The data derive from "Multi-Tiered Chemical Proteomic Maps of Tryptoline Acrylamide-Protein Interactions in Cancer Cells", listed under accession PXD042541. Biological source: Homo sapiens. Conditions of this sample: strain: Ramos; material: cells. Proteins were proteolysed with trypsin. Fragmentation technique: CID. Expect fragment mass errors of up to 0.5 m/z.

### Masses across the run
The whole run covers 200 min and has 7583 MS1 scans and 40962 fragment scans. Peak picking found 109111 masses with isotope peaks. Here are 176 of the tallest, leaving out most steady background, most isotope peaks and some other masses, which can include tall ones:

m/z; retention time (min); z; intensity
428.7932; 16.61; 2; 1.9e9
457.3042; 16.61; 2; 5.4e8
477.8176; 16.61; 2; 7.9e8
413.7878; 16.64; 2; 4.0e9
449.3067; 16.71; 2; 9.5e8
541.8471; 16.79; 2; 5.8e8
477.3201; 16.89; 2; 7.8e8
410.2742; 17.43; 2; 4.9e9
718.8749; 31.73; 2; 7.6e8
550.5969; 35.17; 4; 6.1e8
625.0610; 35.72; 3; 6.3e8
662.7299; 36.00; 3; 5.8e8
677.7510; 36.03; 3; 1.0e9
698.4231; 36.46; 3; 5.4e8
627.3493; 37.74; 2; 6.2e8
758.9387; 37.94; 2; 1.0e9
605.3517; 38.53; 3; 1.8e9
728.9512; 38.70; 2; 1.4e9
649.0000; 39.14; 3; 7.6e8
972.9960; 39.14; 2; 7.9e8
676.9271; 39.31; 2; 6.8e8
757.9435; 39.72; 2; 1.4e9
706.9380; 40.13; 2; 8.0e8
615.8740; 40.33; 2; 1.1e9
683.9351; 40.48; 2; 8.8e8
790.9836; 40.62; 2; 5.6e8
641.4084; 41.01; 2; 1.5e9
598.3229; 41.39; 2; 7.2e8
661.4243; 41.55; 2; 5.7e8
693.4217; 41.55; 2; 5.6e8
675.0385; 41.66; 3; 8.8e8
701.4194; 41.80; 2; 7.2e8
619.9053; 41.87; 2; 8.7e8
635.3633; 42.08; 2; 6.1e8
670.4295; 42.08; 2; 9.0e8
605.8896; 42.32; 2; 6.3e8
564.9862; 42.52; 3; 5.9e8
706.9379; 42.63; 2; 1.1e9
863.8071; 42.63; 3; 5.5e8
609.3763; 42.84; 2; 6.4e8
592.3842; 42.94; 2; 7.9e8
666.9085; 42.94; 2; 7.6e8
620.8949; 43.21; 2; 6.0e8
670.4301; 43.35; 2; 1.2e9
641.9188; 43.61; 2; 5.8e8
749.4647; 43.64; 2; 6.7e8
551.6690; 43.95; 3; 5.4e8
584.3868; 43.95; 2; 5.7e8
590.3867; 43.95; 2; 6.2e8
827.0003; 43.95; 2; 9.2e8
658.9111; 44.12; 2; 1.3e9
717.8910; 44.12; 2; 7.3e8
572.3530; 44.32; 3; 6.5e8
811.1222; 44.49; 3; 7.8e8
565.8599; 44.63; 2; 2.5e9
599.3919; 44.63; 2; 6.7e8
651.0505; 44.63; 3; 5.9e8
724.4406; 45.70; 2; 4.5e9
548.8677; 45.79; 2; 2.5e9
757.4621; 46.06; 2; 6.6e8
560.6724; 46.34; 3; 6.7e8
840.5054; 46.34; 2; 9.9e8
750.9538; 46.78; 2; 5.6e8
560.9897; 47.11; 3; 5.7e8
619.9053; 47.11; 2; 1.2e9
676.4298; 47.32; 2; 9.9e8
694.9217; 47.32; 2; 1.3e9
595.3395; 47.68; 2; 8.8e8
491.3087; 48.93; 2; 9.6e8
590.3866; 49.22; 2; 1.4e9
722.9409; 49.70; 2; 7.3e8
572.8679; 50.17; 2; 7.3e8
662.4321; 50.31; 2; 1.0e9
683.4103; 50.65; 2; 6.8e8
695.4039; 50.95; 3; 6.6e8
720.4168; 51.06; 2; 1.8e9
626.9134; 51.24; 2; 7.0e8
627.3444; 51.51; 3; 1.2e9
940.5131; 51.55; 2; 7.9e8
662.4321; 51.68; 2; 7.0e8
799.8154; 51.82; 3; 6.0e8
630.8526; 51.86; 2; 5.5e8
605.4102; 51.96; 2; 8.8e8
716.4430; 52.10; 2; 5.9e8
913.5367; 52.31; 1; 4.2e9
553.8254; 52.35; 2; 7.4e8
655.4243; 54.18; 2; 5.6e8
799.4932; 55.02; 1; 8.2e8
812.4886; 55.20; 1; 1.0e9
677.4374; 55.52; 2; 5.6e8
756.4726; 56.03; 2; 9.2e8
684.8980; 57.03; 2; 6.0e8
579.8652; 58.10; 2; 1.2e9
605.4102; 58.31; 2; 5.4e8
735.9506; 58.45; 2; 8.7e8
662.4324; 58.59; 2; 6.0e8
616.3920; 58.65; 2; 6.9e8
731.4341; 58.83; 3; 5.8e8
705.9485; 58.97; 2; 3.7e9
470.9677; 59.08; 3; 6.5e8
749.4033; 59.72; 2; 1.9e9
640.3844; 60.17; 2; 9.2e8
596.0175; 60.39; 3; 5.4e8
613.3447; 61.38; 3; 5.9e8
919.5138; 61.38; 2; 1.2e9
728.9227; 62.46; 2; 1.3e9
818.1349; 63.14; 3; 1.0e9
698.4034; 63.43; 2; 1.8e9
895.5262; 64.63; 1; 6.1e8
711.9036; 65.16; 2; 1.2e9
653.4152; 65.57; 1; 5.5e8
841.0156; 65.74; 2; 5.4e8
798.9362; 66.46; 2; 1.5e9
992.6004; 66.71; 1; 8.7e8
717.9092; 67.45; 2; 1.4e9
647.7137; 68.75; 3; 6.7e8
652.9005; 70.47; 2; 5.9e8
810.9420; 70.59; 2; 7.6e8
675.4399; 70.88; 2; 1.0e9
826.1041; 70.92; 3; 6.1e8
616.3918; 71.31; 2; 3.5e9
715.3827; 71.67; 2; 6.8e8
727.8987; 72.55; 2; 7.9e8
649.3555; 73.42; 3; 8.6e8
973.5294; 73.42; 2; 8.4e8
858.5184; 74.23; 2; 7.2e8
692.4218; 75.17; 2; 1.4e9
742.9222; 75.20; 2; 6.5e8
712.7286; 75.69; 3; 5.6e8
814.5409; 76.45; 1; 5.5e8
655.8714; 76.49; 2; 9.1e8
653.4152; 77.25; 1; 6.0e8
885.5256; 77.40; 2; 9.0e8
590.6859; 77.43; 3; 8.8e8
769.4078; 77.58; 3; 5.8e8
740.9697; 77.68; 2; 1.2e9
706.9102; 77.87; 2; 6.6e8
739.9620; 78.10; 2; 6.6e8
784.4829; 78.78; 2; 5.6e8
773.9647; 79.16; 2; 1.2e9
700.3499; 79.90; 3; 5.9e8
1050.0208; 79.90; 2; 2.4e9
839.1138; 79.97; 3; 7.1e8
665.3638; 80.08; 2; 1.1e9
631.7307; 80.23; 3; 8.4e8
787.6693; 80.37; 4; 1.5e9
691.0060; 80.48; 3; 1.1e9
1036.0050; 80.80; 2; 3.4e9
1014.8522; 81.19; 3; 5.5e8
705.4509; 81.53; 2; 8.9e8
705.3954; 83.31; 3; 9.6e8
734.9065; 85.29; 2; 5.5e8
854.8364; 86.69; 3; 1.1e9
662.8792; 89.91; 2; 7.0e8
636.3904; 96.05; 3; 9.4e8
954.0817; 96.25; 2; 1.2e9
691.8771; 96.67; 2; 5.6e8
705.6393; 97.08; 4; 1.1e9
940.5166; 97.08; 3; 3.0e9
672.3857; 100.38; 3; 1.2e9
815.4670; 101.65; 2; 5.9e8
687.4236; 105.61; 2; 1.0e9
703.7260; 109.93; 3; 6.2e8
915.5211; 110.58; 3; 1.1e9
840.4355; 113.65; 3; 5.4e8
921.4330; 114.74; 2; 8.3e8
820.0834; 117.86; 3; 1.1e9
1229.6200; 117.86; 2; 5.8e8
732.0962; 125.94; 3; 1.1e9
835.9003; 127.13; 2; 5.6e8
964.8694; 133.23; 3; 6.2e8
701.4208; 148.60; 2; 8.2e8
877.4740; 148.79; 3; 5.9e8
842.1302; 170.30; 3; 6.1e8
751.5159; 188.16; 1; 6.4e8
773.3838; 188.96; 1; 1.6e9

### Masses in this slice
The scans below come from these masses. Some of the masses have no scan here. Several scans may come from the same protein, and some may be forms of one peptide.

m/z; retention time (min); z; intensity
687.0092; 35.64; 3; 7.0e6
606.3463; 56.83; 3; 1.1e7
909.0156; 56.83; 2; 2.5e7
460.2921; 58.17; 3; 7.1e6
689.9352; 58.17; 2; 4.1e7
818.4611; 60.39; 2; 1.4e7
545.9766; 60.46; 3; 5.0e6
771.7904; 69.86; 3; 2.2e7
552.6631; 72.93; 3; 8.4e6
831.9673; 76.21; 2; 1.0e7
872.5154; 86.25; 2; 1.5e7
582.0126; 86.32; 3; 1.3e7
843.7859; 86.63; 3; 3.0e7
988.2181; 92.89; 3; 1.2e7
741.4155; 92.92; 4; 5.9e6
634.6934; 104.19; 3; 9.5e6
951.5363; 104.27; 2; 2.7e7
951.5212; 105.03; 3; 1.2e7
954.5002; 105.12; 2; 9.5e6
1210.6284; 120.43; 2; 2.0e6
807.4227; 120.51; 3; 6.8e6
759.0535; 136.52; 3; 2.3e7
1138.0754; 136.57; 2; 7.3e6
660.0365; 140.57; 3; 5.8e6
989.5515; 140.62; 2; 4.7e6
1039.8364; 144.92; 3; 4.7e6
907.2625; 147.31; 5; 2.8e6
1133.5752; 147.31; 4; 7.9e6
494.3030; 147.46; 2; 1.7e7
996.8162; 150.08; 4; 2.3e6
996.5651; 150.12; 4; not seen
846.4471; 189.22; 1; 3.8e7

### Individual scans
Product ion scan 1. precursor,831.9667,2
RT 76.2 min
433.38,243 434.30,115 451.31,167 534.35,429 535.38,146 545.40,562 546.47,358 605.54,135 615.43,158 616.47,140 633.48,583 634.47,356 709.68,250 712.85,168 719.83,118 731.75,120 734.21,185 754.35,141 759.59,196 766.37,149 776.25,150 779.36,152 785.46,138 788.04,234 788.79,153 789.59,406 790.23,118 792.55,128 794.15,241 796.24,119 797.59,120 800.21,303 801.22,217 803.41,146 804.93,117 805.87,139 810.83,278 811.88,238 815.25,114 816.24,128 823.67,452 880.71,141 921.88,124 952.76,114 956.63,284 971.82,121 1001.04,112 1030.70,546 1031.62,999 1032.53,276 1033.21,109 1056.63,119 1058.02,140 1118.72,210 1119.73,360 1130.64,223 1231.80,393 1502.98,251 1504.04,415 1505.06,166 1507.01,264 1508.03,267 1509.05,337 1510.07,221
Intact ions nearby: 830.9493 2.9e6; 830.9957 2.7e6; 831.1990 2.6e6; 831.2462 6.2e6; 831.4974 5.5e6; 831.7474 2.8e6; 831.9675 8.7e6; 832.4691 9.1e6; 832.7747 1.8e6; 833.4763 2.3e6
Peak labels:
545.40,y5
1030.70,y9
433.38,b1
534.35,b2
633.48,b3
1118.72,b7
1231.80,b8
615.43,b3-18
605.54,a3
535.38,b2 M+1
Candidate: (tmtpro)-QTVPC(cam)LDIVTGR [90%]
Protein: Kelch repeat and BTB domain-containing protein 8 (KBTBD8, Q8NFY9)

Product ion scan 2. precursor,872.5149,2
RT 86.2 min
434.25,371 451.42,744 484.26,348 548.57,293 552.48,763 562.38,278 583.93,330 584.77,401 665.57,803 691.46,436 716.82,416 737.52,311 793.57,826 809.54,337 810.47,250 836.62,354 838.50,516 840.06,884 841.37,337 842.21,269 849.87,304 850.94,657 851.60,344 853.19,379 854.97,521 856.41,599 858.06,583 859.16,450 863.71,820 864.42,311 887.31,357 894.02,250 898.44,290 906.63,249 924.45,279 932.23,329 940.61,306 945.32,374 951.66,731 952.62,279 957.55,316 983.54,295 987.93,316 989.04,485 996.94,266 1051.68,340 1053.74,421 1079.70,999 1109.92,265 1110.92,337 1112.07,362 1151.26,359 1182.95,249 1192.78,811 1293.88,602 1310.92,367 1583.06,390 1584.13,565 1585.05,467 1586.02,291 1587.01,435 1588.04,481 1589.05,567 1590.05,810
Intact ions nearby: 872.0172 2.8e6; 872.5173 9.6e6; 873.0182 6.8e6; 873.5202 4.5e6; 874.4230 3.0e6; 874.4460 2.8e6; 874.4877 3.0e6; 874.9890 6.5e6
Peak labels:
451.42,y1
552.48,y2
665.57,y3
793.57,y4
906.63,y5
1053.74,y6
1182.95,y7
1310.92,y8
434.25,b1
562.38,b2
691.46,b3
838.50,b4
951.66,b5
1079.70,b6
1192.78,b7
1293.88,b8
863.71,parent-18^2+
952.62,b5 M+1
Candidate: (tmtpro)-EQEFLQLTK(tmtpro) [99%]
Protein: Kelch repeat and BTB domain-containing protein 8 (KBTBD8, Q8NFY9)

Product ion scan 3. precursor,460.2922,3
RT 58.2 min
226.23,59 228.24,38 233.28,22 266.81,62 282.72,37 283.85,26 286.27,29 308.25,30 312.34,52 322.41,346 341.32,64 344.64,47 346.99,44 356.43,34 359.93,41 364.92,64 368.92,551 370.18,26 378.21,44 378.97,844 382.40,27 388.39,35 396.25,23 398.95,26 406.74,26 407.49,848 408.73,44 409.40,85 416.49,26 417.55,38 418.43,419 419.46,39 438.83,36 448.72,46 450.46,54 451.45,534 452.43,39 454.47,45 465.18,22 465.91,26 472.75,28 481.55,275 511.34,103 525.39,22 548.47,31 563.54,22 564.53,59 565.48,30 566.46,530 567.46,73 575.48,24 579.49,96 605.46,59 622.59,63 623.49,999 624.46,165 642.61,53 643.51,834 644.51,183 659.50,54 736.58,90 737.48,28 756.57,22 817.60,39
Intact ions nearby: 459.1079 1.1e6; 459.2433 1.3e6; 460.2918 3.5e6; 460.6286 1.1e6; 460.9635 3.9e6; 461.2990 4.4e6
Peak labels:
451.45,y1
566.46,y2
623.49,y3
736.58,y4
368.92,y4^2+
481.55,y6^2+
418.43,b1
643.51,b3
322.41,b3^2+
756.57,b4
378.97,b4^2+
407.49,b5^2+
548.47,y2-18
605.46,y3-18
419.46,b1 M+1
452.43,y1 M+1
567.46,y2 M+1
624.46,y3 M+1
644.51,b3 M+1
737.48,y4 M+1
Candidate: (tmtpro)-IPQIGDK(tmtpro) [99%]
Protein: DNA-directed RNA polymerase II subunit RPB2 (POLR2B, P30876)

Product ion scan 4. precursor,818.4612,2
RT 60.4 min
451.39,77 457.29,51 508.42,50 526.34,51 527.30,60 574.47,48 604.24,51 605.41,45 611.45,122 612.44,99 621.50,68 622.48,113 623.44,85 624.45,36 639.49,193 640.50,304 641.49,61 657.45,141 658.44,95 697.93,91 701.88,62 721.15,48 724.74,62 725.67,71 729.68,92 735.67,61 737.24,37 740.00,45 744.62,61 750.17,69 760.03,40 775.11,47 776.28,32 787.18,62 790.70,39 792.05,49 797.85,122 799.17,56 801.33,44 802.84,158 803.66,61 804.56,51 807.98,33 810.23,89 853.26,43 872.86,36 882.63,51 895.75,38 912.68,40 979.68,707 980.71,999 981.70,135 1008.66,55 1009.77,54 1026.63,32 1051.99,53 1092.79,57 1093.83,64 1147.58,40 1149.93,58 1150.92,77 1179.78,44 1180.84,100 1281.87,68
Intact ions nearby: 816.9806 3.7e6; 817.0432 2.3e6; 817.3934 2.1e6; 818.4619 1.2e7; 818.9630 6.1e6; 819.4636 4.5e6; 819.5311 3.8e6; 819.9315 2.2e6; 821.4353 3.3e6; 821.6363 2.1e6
Peak labels:
451.39,y1
611.45,y2
882.63,y5
979.68,y6
1092.79,y7
1179.78,y8
457.29,b4
657.45,b6
912.68,b9
526.34,b5-18
527.30,b5-17
639.49,b6-18
1008.66,b10-17
640.50,b6-17 or y9^2+
Candidate: NQLTSLPSAIC(cam)K(tmtpro) [99%]
Protein: Protein flightless-1 homolog (FLII, Q13045)

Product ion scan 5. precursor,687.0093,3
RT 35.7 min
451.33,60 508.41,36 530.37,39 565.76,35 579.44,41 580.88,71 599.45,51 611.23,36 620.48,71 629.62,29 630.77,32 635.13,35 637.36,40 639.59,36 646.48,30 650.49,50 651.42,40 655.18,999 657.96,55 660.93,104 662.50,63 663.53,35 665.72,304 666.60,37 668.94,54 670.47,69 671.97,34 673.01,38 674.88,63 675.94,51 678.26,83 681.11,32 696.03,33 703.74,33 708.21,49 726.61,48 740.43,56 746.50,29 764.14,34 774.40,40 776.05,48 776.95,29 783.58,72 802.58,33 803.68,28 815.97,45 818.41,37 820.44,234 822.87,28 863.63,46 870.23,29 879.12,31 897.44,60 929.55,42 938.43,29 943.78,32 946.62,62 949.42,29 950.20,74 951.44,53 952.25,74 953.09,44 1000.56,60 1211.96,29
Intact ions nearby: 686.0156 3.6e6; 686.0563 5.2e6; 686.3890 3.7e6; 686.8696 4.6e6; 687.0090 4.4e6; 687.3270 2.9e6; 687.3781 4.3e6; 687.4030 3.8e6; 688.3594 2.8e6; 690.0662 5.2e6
Peak labels:
929.55,y8
1000.56,y9
820.44,y14^2+
620.48,b3
783.58,b4
946.62,b5
Candidate: (tmtpro)-DSIYYIAGTC(cam)GNHQR [90%]
Protein: Kelch repeat and BTB domain-containing protein 8 (KBTBD8, Q8NFY9)

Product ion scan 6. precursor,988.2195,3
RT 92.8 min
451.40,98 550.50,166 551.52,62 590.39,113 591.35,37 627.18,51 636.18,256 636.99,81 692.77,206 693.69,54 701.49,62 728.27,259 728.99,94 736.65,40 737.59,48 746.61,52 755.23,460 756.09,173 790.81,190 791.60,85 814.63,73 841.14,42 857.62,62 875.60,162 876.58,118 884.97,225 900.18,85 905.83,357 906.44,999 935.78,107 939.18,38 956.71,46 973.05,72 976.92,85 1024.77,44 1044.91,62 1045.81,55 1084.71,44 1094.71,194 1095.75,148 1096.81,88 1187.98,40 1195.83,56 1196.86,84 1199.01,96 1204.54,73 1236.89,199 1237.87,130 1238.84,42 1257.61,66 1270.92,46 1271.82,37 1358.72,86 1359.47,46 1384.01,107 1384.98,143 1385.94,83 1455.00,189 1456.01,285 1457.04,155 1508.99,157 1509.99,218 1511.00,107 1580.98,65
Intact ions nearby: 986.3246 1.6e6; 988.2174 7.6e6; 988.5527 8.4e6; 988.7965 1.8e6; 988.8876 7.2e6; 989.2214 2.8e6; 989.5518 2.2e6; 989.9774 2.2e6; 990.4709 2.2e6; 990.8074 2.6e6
Peak labels:
451.40,y1
550.50,y2
736.65,y4
1094.71,y8
1195.83,y9
1508.99,y12
755.23,y12^2+
790.81,y13^2+
1044.91,y18^2+
590.39,b3
875.60,b6
1270.92,b10
636.18,b10^2+
1384.01,b11
1455.00,b12
728.27,b12^2+
884.97,b15^2+
857.62,b6-18
551.52,y2 M+1
591.35,b3 M+1
1095.75,y8 M+1
1271.82,b10 M+1
Candidate: (tmtpro)-GLDPSTPAQVIAPSETPSSSSVVK(tmtpro) [90%]
Protein: Phosphatidate phosphatase LPIN1 (LPIN1, Q14693)

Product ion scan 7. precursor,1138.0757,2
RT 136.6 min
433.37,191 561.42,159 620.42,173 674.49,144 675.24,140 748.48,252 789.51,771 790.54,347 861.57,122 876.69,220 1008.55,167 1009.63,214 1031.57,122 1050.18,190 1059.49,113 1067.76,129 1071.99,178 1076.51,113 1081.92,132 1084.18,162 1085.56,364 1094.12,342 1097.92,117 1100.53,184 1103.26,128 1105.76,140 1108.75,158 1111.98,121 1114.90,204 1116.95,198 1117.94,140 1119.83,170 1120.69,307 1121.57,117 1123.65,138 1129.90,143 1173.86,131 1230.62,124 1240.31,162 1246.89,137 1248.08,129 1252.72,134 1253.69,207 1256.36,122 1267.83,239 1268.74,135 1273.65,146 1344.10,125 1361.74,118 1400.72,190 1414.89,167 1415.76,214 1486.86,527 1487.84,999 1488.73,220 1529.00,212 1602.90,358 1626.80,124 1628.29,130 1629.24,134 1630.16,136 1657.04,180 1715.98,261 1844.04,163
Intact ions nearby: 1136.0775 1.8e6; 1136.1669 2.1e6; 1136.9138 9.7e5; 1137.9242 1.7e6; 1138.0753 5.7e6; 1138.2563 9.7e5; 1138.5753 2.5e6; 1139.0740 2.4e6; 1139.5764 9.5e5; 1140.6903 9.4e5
Peak labels:
620.42,y5
748.48,y6
861.57,y7
1008.55,y8
1252.72,y10
1486.86,y12
433.37,b1
561.42,b2
674.49,b3
789.51,b4
876.69,b5
1267.83,b8
1414.89,b9
1120.69,b7-18
790.54,b4 M+1
1268.74,b8 M+1
Candidate: (tmtpro)-QQLDSFDEFIQMSVQR [99%]
Protein: DNA-directed RNA polymerase II subunit RPB2 (POLR2B, P30876)

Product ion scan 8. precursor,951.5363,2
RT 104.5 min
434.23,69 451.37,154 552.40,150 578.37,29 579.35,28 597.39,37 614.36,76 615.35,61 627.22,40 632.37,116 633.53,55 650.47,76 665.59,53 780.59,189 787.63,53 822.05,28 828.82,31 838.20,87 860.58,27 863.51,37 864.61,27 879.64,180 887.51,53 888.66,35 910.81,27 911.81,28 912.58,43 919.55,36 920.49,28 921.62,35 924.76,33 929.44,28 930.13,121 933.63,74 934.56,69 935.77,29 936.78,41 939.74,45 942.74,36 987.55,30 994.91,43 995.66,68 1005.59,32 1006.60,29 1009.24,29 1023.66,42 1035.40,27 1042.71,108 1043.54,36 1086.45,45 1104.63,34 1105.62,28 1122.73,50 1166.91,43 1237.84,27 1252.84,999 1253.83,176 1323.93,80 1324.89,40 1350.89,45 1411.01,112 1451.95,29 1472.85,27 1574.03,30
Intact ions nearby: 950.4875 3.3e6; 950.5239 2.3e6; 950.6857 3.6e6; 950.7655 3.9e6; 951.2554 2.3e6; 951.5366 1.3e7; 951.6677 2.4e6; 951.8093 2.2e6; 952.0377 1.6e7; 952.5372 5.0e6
Peak labels:
451.37,y1
552.40,y2
665.59,y3
780.59,y4
879.64,y5
1042.71,y6
1252.84,y8
1323.93,y9
1411.01,y10
1574.03,y11
787.63,y11^2+
838.20,y12^2+
579.35,b5
650.47,b6
860.58,b8
1023.66,b9
1122.73,b10
1237.84,b11
1350.89,b12
1451.95,b13
632.37,b6-18
1005.59,b9-18
1104.63,b10-18
995.66,a9
942.74,parent-18^2+
1043.54,y6 M+1
1253.83,y8 M+1
1324.89,y9 M+1
Candidate: NLTYSAPLYVDITK(tmtpro) [99%]
Protein: DNA-directed RNA polymerase II subunit RPB2 (POLR2B, P30876)

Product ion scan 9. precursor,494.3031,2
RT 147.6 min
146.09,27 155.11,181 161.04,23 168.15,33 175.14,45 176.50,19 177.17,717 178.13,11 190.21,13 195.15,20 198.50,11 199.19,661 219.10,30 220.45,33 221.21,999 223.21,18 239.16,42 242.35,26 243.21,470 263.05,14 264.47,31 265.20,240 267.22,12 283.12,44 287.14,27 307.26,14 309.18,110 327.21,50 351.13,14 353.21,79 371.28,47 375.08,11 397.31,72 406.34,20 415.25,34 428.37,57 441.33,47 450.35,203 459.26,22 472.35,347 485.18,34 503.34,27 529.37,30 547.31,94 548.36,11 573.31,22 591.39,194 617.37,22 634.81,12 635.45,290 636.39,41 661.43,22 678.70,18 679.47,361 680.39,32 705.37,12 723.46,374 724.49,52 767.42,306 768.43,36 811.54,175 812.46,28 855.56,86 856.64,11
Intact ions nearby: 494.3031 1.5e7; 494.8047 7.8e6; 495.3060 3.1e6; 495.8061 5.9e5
Peak labels: none made
Candidate: no reliable match

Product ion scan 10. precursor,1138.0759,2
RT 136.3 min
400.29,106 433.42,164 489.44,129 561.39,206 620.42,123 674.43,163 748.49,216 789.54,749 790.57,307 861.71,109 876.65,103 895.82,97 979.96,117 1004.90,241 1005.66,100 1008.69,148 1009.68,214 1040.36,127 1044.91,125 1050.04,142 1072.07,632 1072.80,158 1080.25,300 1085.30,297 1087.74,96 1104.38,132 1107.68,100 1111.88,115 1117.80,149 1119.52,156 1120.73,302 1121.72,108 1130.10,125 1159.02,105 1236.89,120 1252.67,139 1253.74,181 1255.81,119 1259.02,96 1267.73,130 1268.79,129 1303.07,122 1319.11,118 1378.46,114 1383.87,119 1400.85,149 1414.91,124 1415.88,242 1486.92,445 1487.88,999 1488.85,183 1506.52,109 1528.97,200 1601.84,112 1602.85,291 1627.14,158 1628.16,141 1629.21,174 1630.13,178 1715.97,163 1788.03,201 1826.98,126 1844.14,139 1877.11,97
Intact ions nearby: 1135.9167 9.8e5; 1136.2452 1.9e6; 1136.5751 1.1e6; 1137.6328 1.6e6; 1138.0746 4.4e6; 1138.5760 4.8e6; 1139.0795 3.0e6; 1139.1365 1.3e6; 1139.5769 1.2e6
Same precursor as scan 7 and at about the same time. Shared peaks include scan 7's b5, b8, b9, y5, y6, y8, y10 and y12.
Peak labels:
489.44,y4
620.42,y5
748.49,y6
1008.69,y8
1252.67,y10
1486.92,y12
1601.84,y13
433.42,b1
561.39,b2
674.43,b3
789.54,b4
876.65,b5
1267.73,b8
1414.91,b9
1120.73,b7-18
790.57,b4 M+1
1268.79,b8 M+1
Candidate: (tmtpro)-QQLDSFDEFIQMSVQR [99%]
Protein: DNA-directed RNA polymerase II subunit RPB2 (POLR2B, P30876)

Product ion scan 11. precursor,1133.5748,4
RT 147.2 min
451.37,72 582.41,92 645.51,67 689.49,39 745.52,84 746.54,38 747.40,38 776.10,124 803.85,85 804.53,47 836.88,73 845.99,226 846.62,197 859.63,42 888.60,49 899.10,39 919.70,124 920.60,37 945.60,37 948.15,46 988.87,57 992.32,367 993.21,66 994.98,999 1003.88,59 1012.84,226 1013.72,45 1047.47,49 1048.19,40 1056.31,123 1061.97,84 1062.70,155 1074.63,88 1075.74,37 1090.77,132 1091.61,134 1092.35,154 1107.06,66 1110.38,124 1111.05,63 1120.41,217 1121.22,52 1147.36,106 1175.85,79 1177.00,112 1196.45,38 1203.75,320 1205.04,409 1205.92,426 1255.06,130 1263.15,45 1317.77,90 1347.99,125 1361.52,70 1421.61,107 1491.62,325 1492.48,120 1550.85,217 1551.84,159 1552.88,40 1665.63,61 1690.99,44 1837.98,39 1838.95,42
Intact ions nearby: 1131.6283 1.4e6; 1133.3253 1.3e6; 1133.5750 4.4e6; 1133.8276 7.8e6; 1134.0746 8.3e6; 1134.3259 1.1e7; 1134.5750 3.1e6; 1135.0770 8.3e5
Peak labels:
451.37,y1
582.41,y2
745.52,y3
1550.85,y10
776.10,y10^2+
992.32,y11^2+
1056.31,y12^2+
1091.61,y13^2+
1120.41,y14^2+
1177.00,y15^2+
1205.04,y16^2+
803.85,y16^3+
1255.06,y17^2+
1347.99,y18^2+
899.10,y18^3+
1421.61,y19^2+
948.15,y19^3+
1110.38,y23^3+
645.51,b3
888.60,b5
1074.63,b7
1203.75,b8
1690.99,b12
845.99,b12^2+
1837.98,b13
919.70,b13^2+
1012.84,b14^2+
1061.97,b15^2+
1090.77,b16^2+
1147.36,b17^2+
1491.62,b21^2+
746.54,y3 M+1
1075.74,b7 M+1
1838.95,b13 M+1
Candidate: (tmtpro)-QVINEGEEPENFFWVGIGAQK(tmtpro)PYDDDAEYMK(tmtpro) [99%]
Protein: Protein flightless-1 homolog (FLII, Q13045)

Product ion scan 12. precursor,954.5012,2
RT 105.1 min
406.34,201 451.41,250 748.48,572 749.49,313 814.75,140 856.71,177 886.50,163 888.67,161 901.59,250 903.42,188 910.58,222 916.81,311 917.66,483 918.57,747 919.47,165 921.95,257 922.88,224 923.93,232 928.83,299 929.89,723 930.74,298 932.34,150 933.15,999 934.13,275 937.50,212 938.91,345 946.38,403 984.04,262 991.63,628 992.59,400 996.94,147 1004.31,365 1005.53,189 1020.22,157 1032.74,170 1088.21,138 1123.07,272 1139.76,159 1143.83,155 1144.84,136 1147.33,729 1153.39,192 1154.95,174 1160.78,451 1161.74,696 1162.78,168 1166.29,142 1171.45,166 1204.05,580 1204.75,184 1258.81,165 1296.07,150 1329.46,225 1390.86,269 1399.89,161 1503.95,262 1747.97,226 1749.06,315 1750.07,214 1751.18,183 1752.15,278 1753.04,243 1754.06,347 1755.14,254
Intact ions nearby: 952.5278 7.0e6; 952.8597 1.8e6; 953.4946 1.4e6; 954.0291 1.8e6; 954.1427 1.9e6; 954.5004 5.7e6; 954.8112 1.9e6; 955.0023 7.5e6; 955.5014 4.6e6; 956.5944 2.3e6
Peak labels:
917.66,y7
1032.74,y8
1160.78,y9
406.34,b1
748.48,b4
991.63,b6
749.49,b4 M+1
992.59,b6 M+1
Candidate: (tmtpro)-TINDQDFFLYTAR [90%]
Protein: Mitogen-activated protein kinase kinase kinase 4 (MAP3K4, Q9Y6R4)

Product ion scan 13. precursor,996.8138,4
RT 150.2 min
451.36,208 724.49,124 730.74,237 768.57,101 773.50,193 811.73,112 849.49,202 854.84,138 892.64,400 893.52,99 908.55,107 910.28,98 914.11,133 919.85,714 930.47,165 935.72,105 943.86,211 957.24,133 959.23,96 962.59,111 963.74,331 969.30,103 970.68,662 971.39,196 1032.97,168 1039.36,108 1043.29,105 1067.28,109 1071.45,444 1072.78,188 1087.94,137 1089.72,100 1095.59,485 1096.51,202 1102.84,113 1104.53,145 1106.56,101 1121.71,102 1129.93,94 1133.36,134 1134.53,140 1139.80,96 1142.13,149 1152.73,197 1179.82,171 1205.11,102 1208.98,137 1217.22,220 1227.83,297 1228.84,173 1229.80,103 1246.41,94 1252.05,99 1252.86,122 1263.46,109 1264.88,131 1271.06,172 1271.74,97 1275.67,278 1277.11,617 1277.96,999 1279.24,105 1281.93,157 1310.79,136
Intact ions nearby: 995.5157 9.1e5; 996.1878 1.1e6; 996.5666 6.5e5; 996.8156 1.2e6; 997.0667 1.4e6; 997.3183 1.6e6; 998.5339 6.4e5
Peak labels:
773.50,y7
1227.83,y11
1095.59,y14^2+
1152.73,y15^2+
1217.22,y16^2+
1281.93,y17^2+
892.64,y18^3+
849.49,b6
962.59,b7
919.85,b17^3+
1071.45,b21^3+
1228.84,y11 M+1
Candidate: (tmtpro)-LSESGAIMTDLEEN(deam)PK(tmtpro)K(tmtpro)PIEDVLLSSVR [80%]
Protein: Phosducin-like protein 3 (PDCL3, Q9H2J4), if the peptide is right

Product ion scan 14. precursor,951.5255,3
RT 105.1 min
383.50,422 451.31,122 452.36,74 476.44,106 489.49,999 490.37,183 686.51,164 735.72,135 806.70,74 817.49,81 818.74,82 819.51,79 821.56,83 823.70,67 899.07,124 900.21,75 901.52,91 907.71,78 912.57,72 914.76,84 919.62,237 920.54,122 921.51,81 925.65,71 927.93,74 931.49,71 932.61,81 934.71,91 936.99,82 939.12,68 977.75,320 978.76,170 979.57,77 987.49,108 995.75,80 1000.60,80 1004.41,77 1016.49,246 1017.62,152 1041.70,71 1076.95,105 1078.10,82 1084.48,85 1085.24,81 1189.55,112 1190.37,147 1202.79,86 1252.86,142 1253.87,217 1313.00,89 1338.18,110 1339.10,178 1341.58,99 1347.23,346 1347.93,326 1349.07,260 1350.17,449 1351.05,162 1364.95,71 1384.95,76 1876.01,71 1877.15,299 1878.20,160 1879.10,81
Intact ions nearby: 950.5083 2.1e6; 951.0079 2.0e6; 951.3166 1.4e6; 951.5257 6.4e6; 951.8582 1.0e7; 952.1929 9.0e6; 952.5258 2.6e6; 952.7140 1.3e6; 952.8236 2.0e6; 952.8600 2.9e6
Peak labels:
451.31,y1
383.50,y4^2+
977.75,y6
489.49,y6^2+
1084.48,y16^2+
1189.55,y18^2+
476.44,b2
686.51,b4
901.52,b6
1016.49,b7
735.72,b11^2+
1876.01,b14
987.49,b15^2+
1202.79,y8-18
978.76,y6 M+1
1017.62,b7 M+1
Candidate: (tmtpro)-GNPLSQDILNLYQDPDGTRK(tmtpro) [90%]
Protein: CCR4-NOT transcription complex subunit 6-like (CNOT6L, Q96LI5)

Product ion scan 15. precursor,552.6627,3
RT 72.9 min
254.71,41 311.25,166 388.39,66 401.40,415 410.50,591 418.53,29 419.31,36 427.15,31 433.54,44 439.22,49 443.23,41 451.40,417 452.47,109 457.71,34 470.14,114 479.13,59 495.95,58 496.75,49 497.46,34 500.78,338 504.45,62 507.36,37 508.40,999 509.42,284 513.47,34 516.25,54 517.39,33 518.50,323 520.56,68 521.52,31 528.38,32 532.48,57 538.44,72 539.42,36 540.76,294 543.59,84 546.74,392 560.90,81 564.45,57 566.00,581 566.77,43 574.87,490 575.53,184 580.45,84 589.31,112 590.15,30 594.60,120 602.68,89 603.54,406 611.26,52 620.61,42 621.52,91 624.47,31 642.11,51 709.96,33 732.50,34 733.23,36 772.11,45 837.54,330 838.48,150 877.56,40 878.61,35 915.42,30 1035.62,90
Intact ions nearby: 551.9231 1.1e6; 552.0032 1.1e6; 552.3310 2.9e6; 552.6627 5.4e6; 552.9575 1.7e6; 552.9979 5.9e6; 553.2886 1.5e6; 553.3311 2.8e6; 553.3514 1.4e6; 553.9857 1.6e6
Peak labels:
451.40,y1
508.40,y2
254.71,y2^2+
621.52,y3
311.25,y3^2+
620.61,y9^2+
611.26,b6
837.54,b8
419.31,b8^2+
1035.62,b10
518.50,b10^2+
574.87,b11^2+
603.54,b12^2+
566.00,b11-18^2+
594.60,b12-18^2+
410.50,y5^2+ or b8-18^2+
546.74,parent-18^3+
452.47,y1 M+1
509.42,y2 M+1
838.48,b8 M+1
Candidate: SDTLGHILPTLGK(tmtpro) [95%]
Protein: Phosphatidate phosphatase LPIN1 (LPIN1, Q14693)

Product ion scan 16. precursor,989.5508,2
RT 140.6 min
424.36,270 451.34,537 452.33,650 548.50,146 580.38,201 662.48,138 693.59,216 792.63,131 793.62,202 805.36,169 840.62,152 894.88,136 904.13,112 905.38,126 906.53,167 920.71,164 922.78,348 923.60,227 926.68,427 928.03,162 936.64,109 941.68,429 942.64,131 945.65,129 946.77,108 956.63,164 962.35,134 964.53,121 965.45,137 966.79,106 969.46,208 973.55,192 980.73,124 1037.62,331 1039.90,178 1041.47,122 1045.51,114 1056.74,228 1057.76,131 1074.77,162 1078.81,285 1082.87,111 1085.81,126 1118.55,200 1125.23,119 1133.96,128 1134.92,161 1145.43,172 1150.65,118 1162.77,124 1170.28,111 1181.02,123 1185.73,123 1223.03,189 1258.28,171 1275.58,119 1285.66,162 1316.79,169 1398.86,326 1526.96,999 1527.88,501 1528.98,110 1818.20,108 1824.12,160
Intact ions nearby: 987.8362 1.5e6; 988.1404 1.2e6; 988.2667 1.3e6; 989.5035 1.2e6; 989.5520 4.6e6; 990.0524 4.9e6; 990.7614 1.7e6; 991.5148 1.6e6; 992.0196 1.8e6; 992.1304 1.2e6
Peak labels:
451.34,y1
580.38,y2
693.59,y3
840.62,y4
941.68,y5
1056.74,y6
1185.73,y7
1316.79,y8
1526.96,y10
452.33,b1
662.48,b3
793.62,b4
922.78,b5
1037.62,b6
1285.66,b8
1398.86,b9
424.36,a1
980.73,parent-18^2+
923.60,b5 M+1
942.64,y5 M+1
1057.76,y6 M+1
Candidate: (tmtpro)-FPLMEDTFIEK(tmtpro) [99%]
Protein: Kelch repeat and BTB domain-containing protein 8 (KBTBD8, Q8NFY9)

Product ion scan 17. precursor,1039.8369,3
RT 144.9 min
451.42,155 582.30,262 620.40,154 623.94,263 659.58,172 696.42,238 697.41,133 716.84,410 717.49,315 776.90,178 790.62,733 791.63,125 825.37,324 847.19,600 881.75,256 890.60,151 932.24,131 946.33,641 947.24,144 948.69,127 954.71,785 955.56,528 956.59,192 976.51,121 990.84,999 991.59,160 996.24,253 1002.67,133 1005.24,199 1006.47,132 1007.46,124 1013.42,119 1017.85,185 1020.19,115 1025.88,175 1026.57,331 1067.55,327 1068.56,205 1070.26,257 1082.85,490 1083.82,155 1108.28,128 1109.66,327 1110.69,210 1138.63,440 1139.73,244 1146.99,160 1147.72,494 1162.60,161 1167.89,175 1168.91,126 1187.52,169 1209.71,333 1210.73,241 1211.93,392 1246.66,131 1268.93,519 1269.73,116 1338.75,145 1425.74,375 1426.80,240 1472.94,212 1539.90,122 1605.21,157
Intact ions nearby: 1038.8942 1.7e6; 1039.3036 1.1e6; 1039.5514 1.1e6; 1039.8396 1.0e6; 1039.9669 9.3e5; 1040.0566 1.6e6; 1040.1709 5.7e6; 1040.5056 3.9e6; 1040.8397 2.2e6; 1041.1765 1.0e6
Peak labels:
582.30,y4
696.42,y5
825.37,y6
954.71,y7
1067.55,y8
1138.63,y9
1209.71,y10
1338.75,y11
1425.74,y12
1005.24,y17^2+
620.40,b3
1109.66,b6
1246.66,b7
623.94,b7^2+
659.58,b8^2+
716.84,b9^2+
790.62,b10^2+
847.19,b11^2+
890.60,b12^2+
990.84,b14^2+
1025.88,b15^2+
1082.85,b16^2+
1146.99,b17^2+
1211.93,b18^2+
1268.93,b19^2+
996.24,y17-18^2+
881.75,b12-18^2+
946.33,b5 or b13-18^2+
697.41,y5 M+1
955.56,y7 M+1
1068.56,y8 M+1
1110.69,b6 M+1
1139.73,y9 M+1
1210.73,y10 M+1
1426.80,y12 M+1
Candidate: (tmtpro)-LSDYYYHADFLSEAALEENPYFR [99%]
Protein: Oxysterol-binding protein-related protein 8 (OSBPL8, Q9BZF1)

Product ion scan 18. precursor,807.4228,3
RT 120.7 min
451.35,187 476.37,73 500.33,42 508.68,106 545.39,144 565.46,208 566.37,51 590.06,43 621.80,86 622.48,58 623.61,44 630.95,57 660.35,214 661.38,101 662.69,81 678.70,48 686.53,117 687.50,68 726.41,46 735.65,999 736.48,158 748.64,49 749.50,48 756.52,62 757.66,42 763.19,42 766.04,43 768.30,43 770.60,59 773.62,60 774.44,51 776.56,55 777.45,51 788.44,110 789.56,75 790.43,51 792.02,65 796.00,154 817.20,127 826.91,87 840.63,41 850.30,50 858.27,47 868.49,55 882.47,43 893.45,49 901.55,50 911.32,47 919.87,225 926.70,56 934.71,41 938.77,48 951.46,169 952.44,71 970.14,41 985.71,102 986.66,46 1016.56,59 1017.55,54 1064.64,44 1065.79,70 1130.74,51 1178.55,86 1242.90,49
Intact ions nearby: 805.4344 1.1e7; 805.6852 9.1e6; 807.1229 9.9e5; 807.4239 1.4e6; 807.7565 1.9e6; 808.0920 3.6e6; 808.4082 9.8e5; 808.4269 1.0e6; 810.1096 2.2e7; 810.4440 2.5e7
Compared with scan 14, this peptide measures about 432.31 Da lighter. The peaks in common include scan 14's b2, b4, b6, b7 and b11^2+. Moved by the same mass: scan 14's y6 to 545.39 (y5 here).
Peak labels:
545.39,y5
660.35,y6
788.44,y7
951.46,y8
1178.55,y10
476.37,b2
686.53,b4
773.62,b5
901.55,b6
451.35,b6^2+
1016.56,b7
565.46,b8^2+
1242.90,b9
621.80,b9^2+
735.65,b11^2+
817.20,b12^2+
756.52,b5-17
661.38,y6 M+1
687.50,b4 M+1
952.44,y8 M+1
Candidate: (tmtpro)-GNPLSQDILNLYQDPDGTR [99%]
Protein: CCR4-NOT transcription complex subunit 6-like (CNOT6L, Q96LI5)

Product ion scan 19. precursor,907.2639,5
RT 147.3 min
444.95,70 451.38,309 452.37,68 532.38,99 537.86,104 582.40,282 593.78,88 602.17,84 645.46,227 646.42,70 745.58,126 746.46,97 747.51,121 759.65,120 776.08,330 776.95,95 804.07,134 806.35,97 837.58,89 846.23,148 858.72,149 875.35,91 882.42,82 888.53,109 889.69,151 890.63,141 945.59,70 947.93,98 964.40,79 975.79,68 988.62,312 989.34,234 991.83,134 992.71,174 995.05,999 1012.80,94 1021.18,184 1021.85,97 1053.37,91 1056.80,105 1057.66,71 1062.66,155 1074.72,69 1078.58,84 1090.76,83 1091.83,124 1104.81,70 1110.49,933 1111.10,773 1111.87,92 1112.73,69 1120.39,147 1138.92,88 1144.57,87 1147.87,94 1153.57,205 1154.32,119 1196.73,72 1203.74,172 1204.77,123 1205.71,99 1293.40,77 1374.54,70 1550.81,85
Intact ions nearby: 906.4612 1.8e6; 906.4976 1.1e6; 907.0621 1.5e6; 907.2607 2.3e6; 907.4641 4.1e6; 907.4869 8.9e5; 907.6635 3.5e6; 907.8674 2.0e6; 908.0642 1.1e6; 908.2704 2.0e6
Peak labels:
451.38,y1
582.40,y2
745.58,y3
1550.81,y10
776.08,y10^2+
1091.83,y13^2+
1120.39,y14^2+
804.07,y16^3+
947.93,y19^3+
1110.49,y23^3+
1153.57,y24^3+
532.38,b2
645.46,b3
759.65,b4
888.53,b5
444.95,b5^2+
1074.72,b7
1203.74,b8
1090.76,b16^2+
452.37,y1 M+1
646.42,b3 M+1
1204.77,b8 M+1
Candidate: (tmtpro)-QVINEGEEPENFFWVGIGAQK(tmtpro)PYDDDAEYMK(tmtpro) at M+1 [95%]
Protein: Protein flightless-1 homolog (FLII, Q13045)

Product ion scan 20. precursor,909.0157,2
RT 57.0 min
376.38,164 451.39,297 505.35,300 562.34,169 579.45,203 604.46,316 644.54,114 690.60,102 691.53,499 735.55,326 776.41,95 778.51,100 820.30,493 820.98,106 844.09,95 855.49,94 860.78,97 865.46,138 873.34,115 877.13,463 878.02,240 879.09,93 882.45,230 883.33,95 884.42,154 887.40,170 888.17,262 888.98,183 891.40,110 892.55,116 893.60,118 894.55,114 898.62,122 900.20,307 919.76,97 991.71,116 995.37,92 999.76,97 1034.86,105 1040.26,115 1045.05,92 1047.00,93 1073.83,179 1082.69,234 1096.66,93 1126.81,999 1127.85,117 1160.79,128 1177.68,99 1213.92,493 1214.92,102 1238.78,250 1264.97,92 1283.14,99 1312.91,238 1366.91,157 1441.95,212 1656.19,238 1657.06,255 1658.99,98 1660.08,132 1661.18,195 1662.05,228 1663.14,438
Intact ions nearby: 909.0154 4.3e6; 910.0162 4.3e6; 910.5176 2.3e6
Peak labels:
451.39,y1
579.45,y2
735.55,y4
898.62,y5
1126.81,y7
1213.92,y8
1312.91,y9
1441.95,y10
376.38,b1
505.35,b2
604.46,b3
691.53,b4
919.76,b6
1082.69,b7
1238.78,b9
1366.91,b10
900.20,parent-18^2+
1127.85,y7 M+1
1214.92,y8 M+1
Candidate: (tmtpro)-AEVSPMYGVQK(tmtpro) [99%]
Protein: Growth hormone-inducible transmembrane protein (GHITM, Q9H3K2)

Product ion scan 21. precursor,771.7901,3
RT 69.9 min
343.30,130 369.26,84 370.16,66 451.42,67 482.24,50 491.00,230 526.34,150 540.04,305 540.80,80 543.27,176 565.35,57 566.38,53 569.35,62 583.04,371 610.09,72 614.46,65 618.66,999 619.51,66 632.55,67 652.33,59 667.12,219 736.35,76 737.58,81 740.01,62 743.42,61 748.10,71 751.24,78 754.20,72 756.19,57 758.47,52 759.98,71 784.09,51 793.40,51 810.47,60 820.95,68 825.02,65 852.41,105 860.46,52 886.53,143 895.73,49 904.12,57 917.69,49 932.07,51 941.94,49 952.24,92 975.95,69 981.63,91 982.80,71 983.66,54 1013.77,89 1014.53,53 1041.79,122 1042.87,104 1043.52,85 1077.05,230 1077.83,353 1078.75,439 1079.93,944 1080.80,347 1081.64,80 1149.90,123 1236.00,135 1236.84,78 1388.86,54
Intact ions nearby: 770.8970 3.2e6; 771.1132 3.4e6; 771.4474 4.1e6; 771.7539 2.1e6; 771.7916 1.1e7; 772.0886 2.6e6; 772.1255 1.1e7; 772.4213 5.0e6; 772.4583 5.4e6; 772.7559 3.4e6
Peak labels:
343.30,y3
543.27,y5
981.63,y9
1078.75,y10
540.04,y10^2+
1149.90,y11
737.58,b1
369.26,b1^2+
491.00,b3^2+
583.04,b5^2+
1236.00,b6
618.66,b6^2+
667.12,b7^2+
886.53,b11^2+
526.34,y5-17 or b4^2+
982.80,y9 M+1
1236.84,b6 M+1
Candidate: (tmtpro)-K(tmtpro)NEALAPPLLDAEPAR [99%]
Protein: Alpha-1,6-mannosyl-glycoprotein 2-beta-N-acetylglucosaminyltransferase (MGAT2, Q10469)

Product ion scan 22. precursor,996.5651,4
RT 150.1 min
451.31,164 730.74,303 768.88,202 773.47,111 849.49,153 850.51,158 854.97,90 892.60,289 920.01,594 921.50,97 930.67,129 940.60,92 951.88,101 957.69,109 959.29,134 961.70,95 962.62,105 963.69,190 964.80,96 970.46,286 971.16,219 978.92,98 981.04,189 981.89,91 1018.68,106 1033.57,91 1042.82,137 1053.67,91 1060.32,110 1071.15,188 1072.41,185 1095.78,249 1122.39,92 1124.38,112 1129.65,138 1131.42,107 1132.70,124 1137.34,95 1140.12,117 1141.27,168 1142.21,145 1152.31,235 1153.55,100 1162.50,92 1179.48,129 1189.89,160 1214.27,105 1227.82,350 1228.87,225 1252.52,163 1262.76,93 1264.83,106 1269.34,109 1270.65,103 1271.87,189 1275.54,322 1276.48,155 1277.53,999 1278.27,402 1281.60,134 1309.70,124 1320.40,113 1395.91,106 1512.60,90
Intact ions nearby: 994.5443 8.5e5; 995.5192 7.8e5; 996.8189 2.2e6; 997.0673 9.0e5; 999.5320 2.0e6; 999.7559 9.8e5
Peak labels:
773.47,y7
1227.82,y11
730.74,y14^3+
1152.31,y15^2+
849.49,b6
962.62,b7
1309.70,b10
1162.50,b16^2+
920.01,b17^3+
1071.15,b21^3+
1270.65,b27^3+
1281.60,y17^2+ or a10
1228.87,y11 M+1
Candidate: (tmtpro)-LSESGAIMTDLEENPK(tmtpro)K(tmtpro)PIEDVLLSSVR [98%]
Protein: Phosducin-like protein 3 (PDCL3, Q9H2J4)

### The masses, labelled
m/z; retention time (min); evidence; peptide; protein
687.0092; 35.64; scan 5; (tmtpro)-DSIYYIAGTC(cam)GNHQR; KBTBD8
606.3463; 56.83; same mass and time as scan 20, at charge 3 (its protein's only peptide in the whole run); (tmtpro)-AEVSPMYGVQK(tmtpro); GHITM (rests on one peptide)
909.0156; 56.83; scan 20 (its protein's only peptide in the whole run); (tmtpro)-AEVSPMYGVQK(tmtpro); GHITM (rests on one peptide)
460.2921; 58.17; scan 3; (tmtpro)-IPQIGDK(tmtpro); POLR2B
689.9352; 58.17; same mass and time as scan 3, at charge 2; (tmtpro)-IPQIGDK(tmtpro); POLR2B
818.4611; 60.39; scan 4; NQLTSLPSAIC(cam)K(tmtpro); FLII
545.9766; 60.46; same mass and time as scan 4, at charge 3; NQLTSLPSAIC(cam)K(tmtpro); FLII
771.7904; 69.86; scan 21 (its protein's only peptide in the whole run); (tmtpro)-K(tmtpro)NEALAPPLLDAEPAR; MGAT2 (rests on one peptide)
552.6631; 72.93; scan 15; SDTLGHILPTLGK(tmtpro); LPIN1
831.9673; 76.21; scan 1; (tmtpro)-QTVPC(cam)LDIVTGR; KBTBD8
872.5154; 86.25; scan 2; (tmtpro)-EQEFLQLTK(tmtpro); KBTBD8
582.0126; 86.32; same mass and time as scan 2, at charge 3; (tmtpro)-EQEFLQLTK(tmtpro); KBTBD8
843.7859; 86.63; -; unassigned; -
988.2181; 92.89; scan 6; (tmtpro)-GLDPSTPAQVIAPSETPSSSSVVK(tmtpro); LPIN1
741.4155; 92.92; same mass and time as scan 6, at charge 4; (tmtpro)-GLDPSTPAQVIAPSETPSSSSVVK(tmtpro); LPIN1
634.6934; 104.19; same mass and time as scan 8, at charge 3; NLTYSAPLYVDITK(tmtpro); POLR2B
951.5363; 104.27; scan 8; NLTYSAPLYVDITK(tmtpro); POLR2B
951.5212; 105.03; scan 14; (tmtpro)-GNPLSQDILNLYQDPDGTRK(tmtpro); CNOT6L
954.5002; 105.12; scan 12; (tmtpro)-TINDQDFFLYTAR; MAP3K4
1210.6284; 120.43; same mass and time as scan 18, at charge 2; (tmtpro)-GNPLSQDILNLYQDPDGTR; CNOT6L
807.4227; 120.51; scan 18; (tmtpro)-GNPLSQDILNLYQDPDGTR; CNOT6L
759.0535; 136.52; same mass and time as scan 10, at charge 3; (tmtpro)-QQLDSFDEFIQMSVQR; POLR2B
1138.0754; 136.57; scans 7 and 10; (tmtpro)-QQLDSFDEFIQMSVQR; POLR2B
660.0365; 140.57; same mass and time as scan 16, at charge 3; (tmtpro)-FPLMEDTFIEK(tmtpro); KBTBD8
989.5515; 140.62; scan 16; (tmtpro)-FPLMEDTFIEK(tmtpro); KBTBD8
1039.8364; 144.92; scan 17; (tmtpro)-LSDYYYHADFLSEAALEENPYFR; OSBPL8
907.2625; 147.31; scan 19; (tmtpro)-QVINEGEEPENFFWVGIGAQK(tmtpro)PYDDDAEYMK(tmtpro) at M+1; FLII
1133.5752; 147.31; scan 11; (tmtpro)-QVINEGEEPENFFWVGIGAQK(tmtpro)PYDDDAEYMK(tmtpro); FLII
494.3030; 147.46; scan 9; unassigned; -
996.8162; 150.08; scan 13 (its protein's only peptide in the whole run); (tmtpro)-LSESGAIMTDLEEN(deam)PK(tmtpro)K(tmtpro)PIEDVLLSSVR (uncertain); PDCL3, if the peptide is right (rests on one peptide)
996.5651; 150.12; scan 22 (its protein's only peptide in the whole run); (tmtpro)-LSESGAIMTDLEENPK(tmtpro)K(tmtpro)PIEDVLLSSVR; PDCL3 (rests on one peptide)
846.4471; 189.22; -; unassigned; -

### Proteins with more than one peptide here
- Scans 1, 2, 5 and 16: 4 peptides of Kelch repeat and BTB domain-containing protein 8 (KBTBD8, Q8NFY9). These scans cover residues 185-193, 242-252, 302-313 and 481-495 of its 601 residues.
- Scans 3, 7, 8 and 10: 3 peptides of DNA-directed RNA polymerase II subunit RPB2 (POLR2B, P30876). These scans cover residues 42-57, 117-130 and 928-934 of its 1174 residues.
- Scans 4, 11 and 19: 2 peptides of Protein flightless-1 homolog (FLII, Q13045). These scans cover residues 279-290 and 1132-1162 of its 1269 residues.
- Scans 6 and 15: 2 peptides of Phosphatidate phosphatase LPIN1 (LPIN1, Q14693). These scans cover residues 130-153 and 686-698 of its 890 residues.
- Scans 14 and 18: 2 peptides of CCR4-NOT transcription complex subunit 6-like (CNOT6L, Q96LI5). These scans cover residues 134-153 of its 555 residues.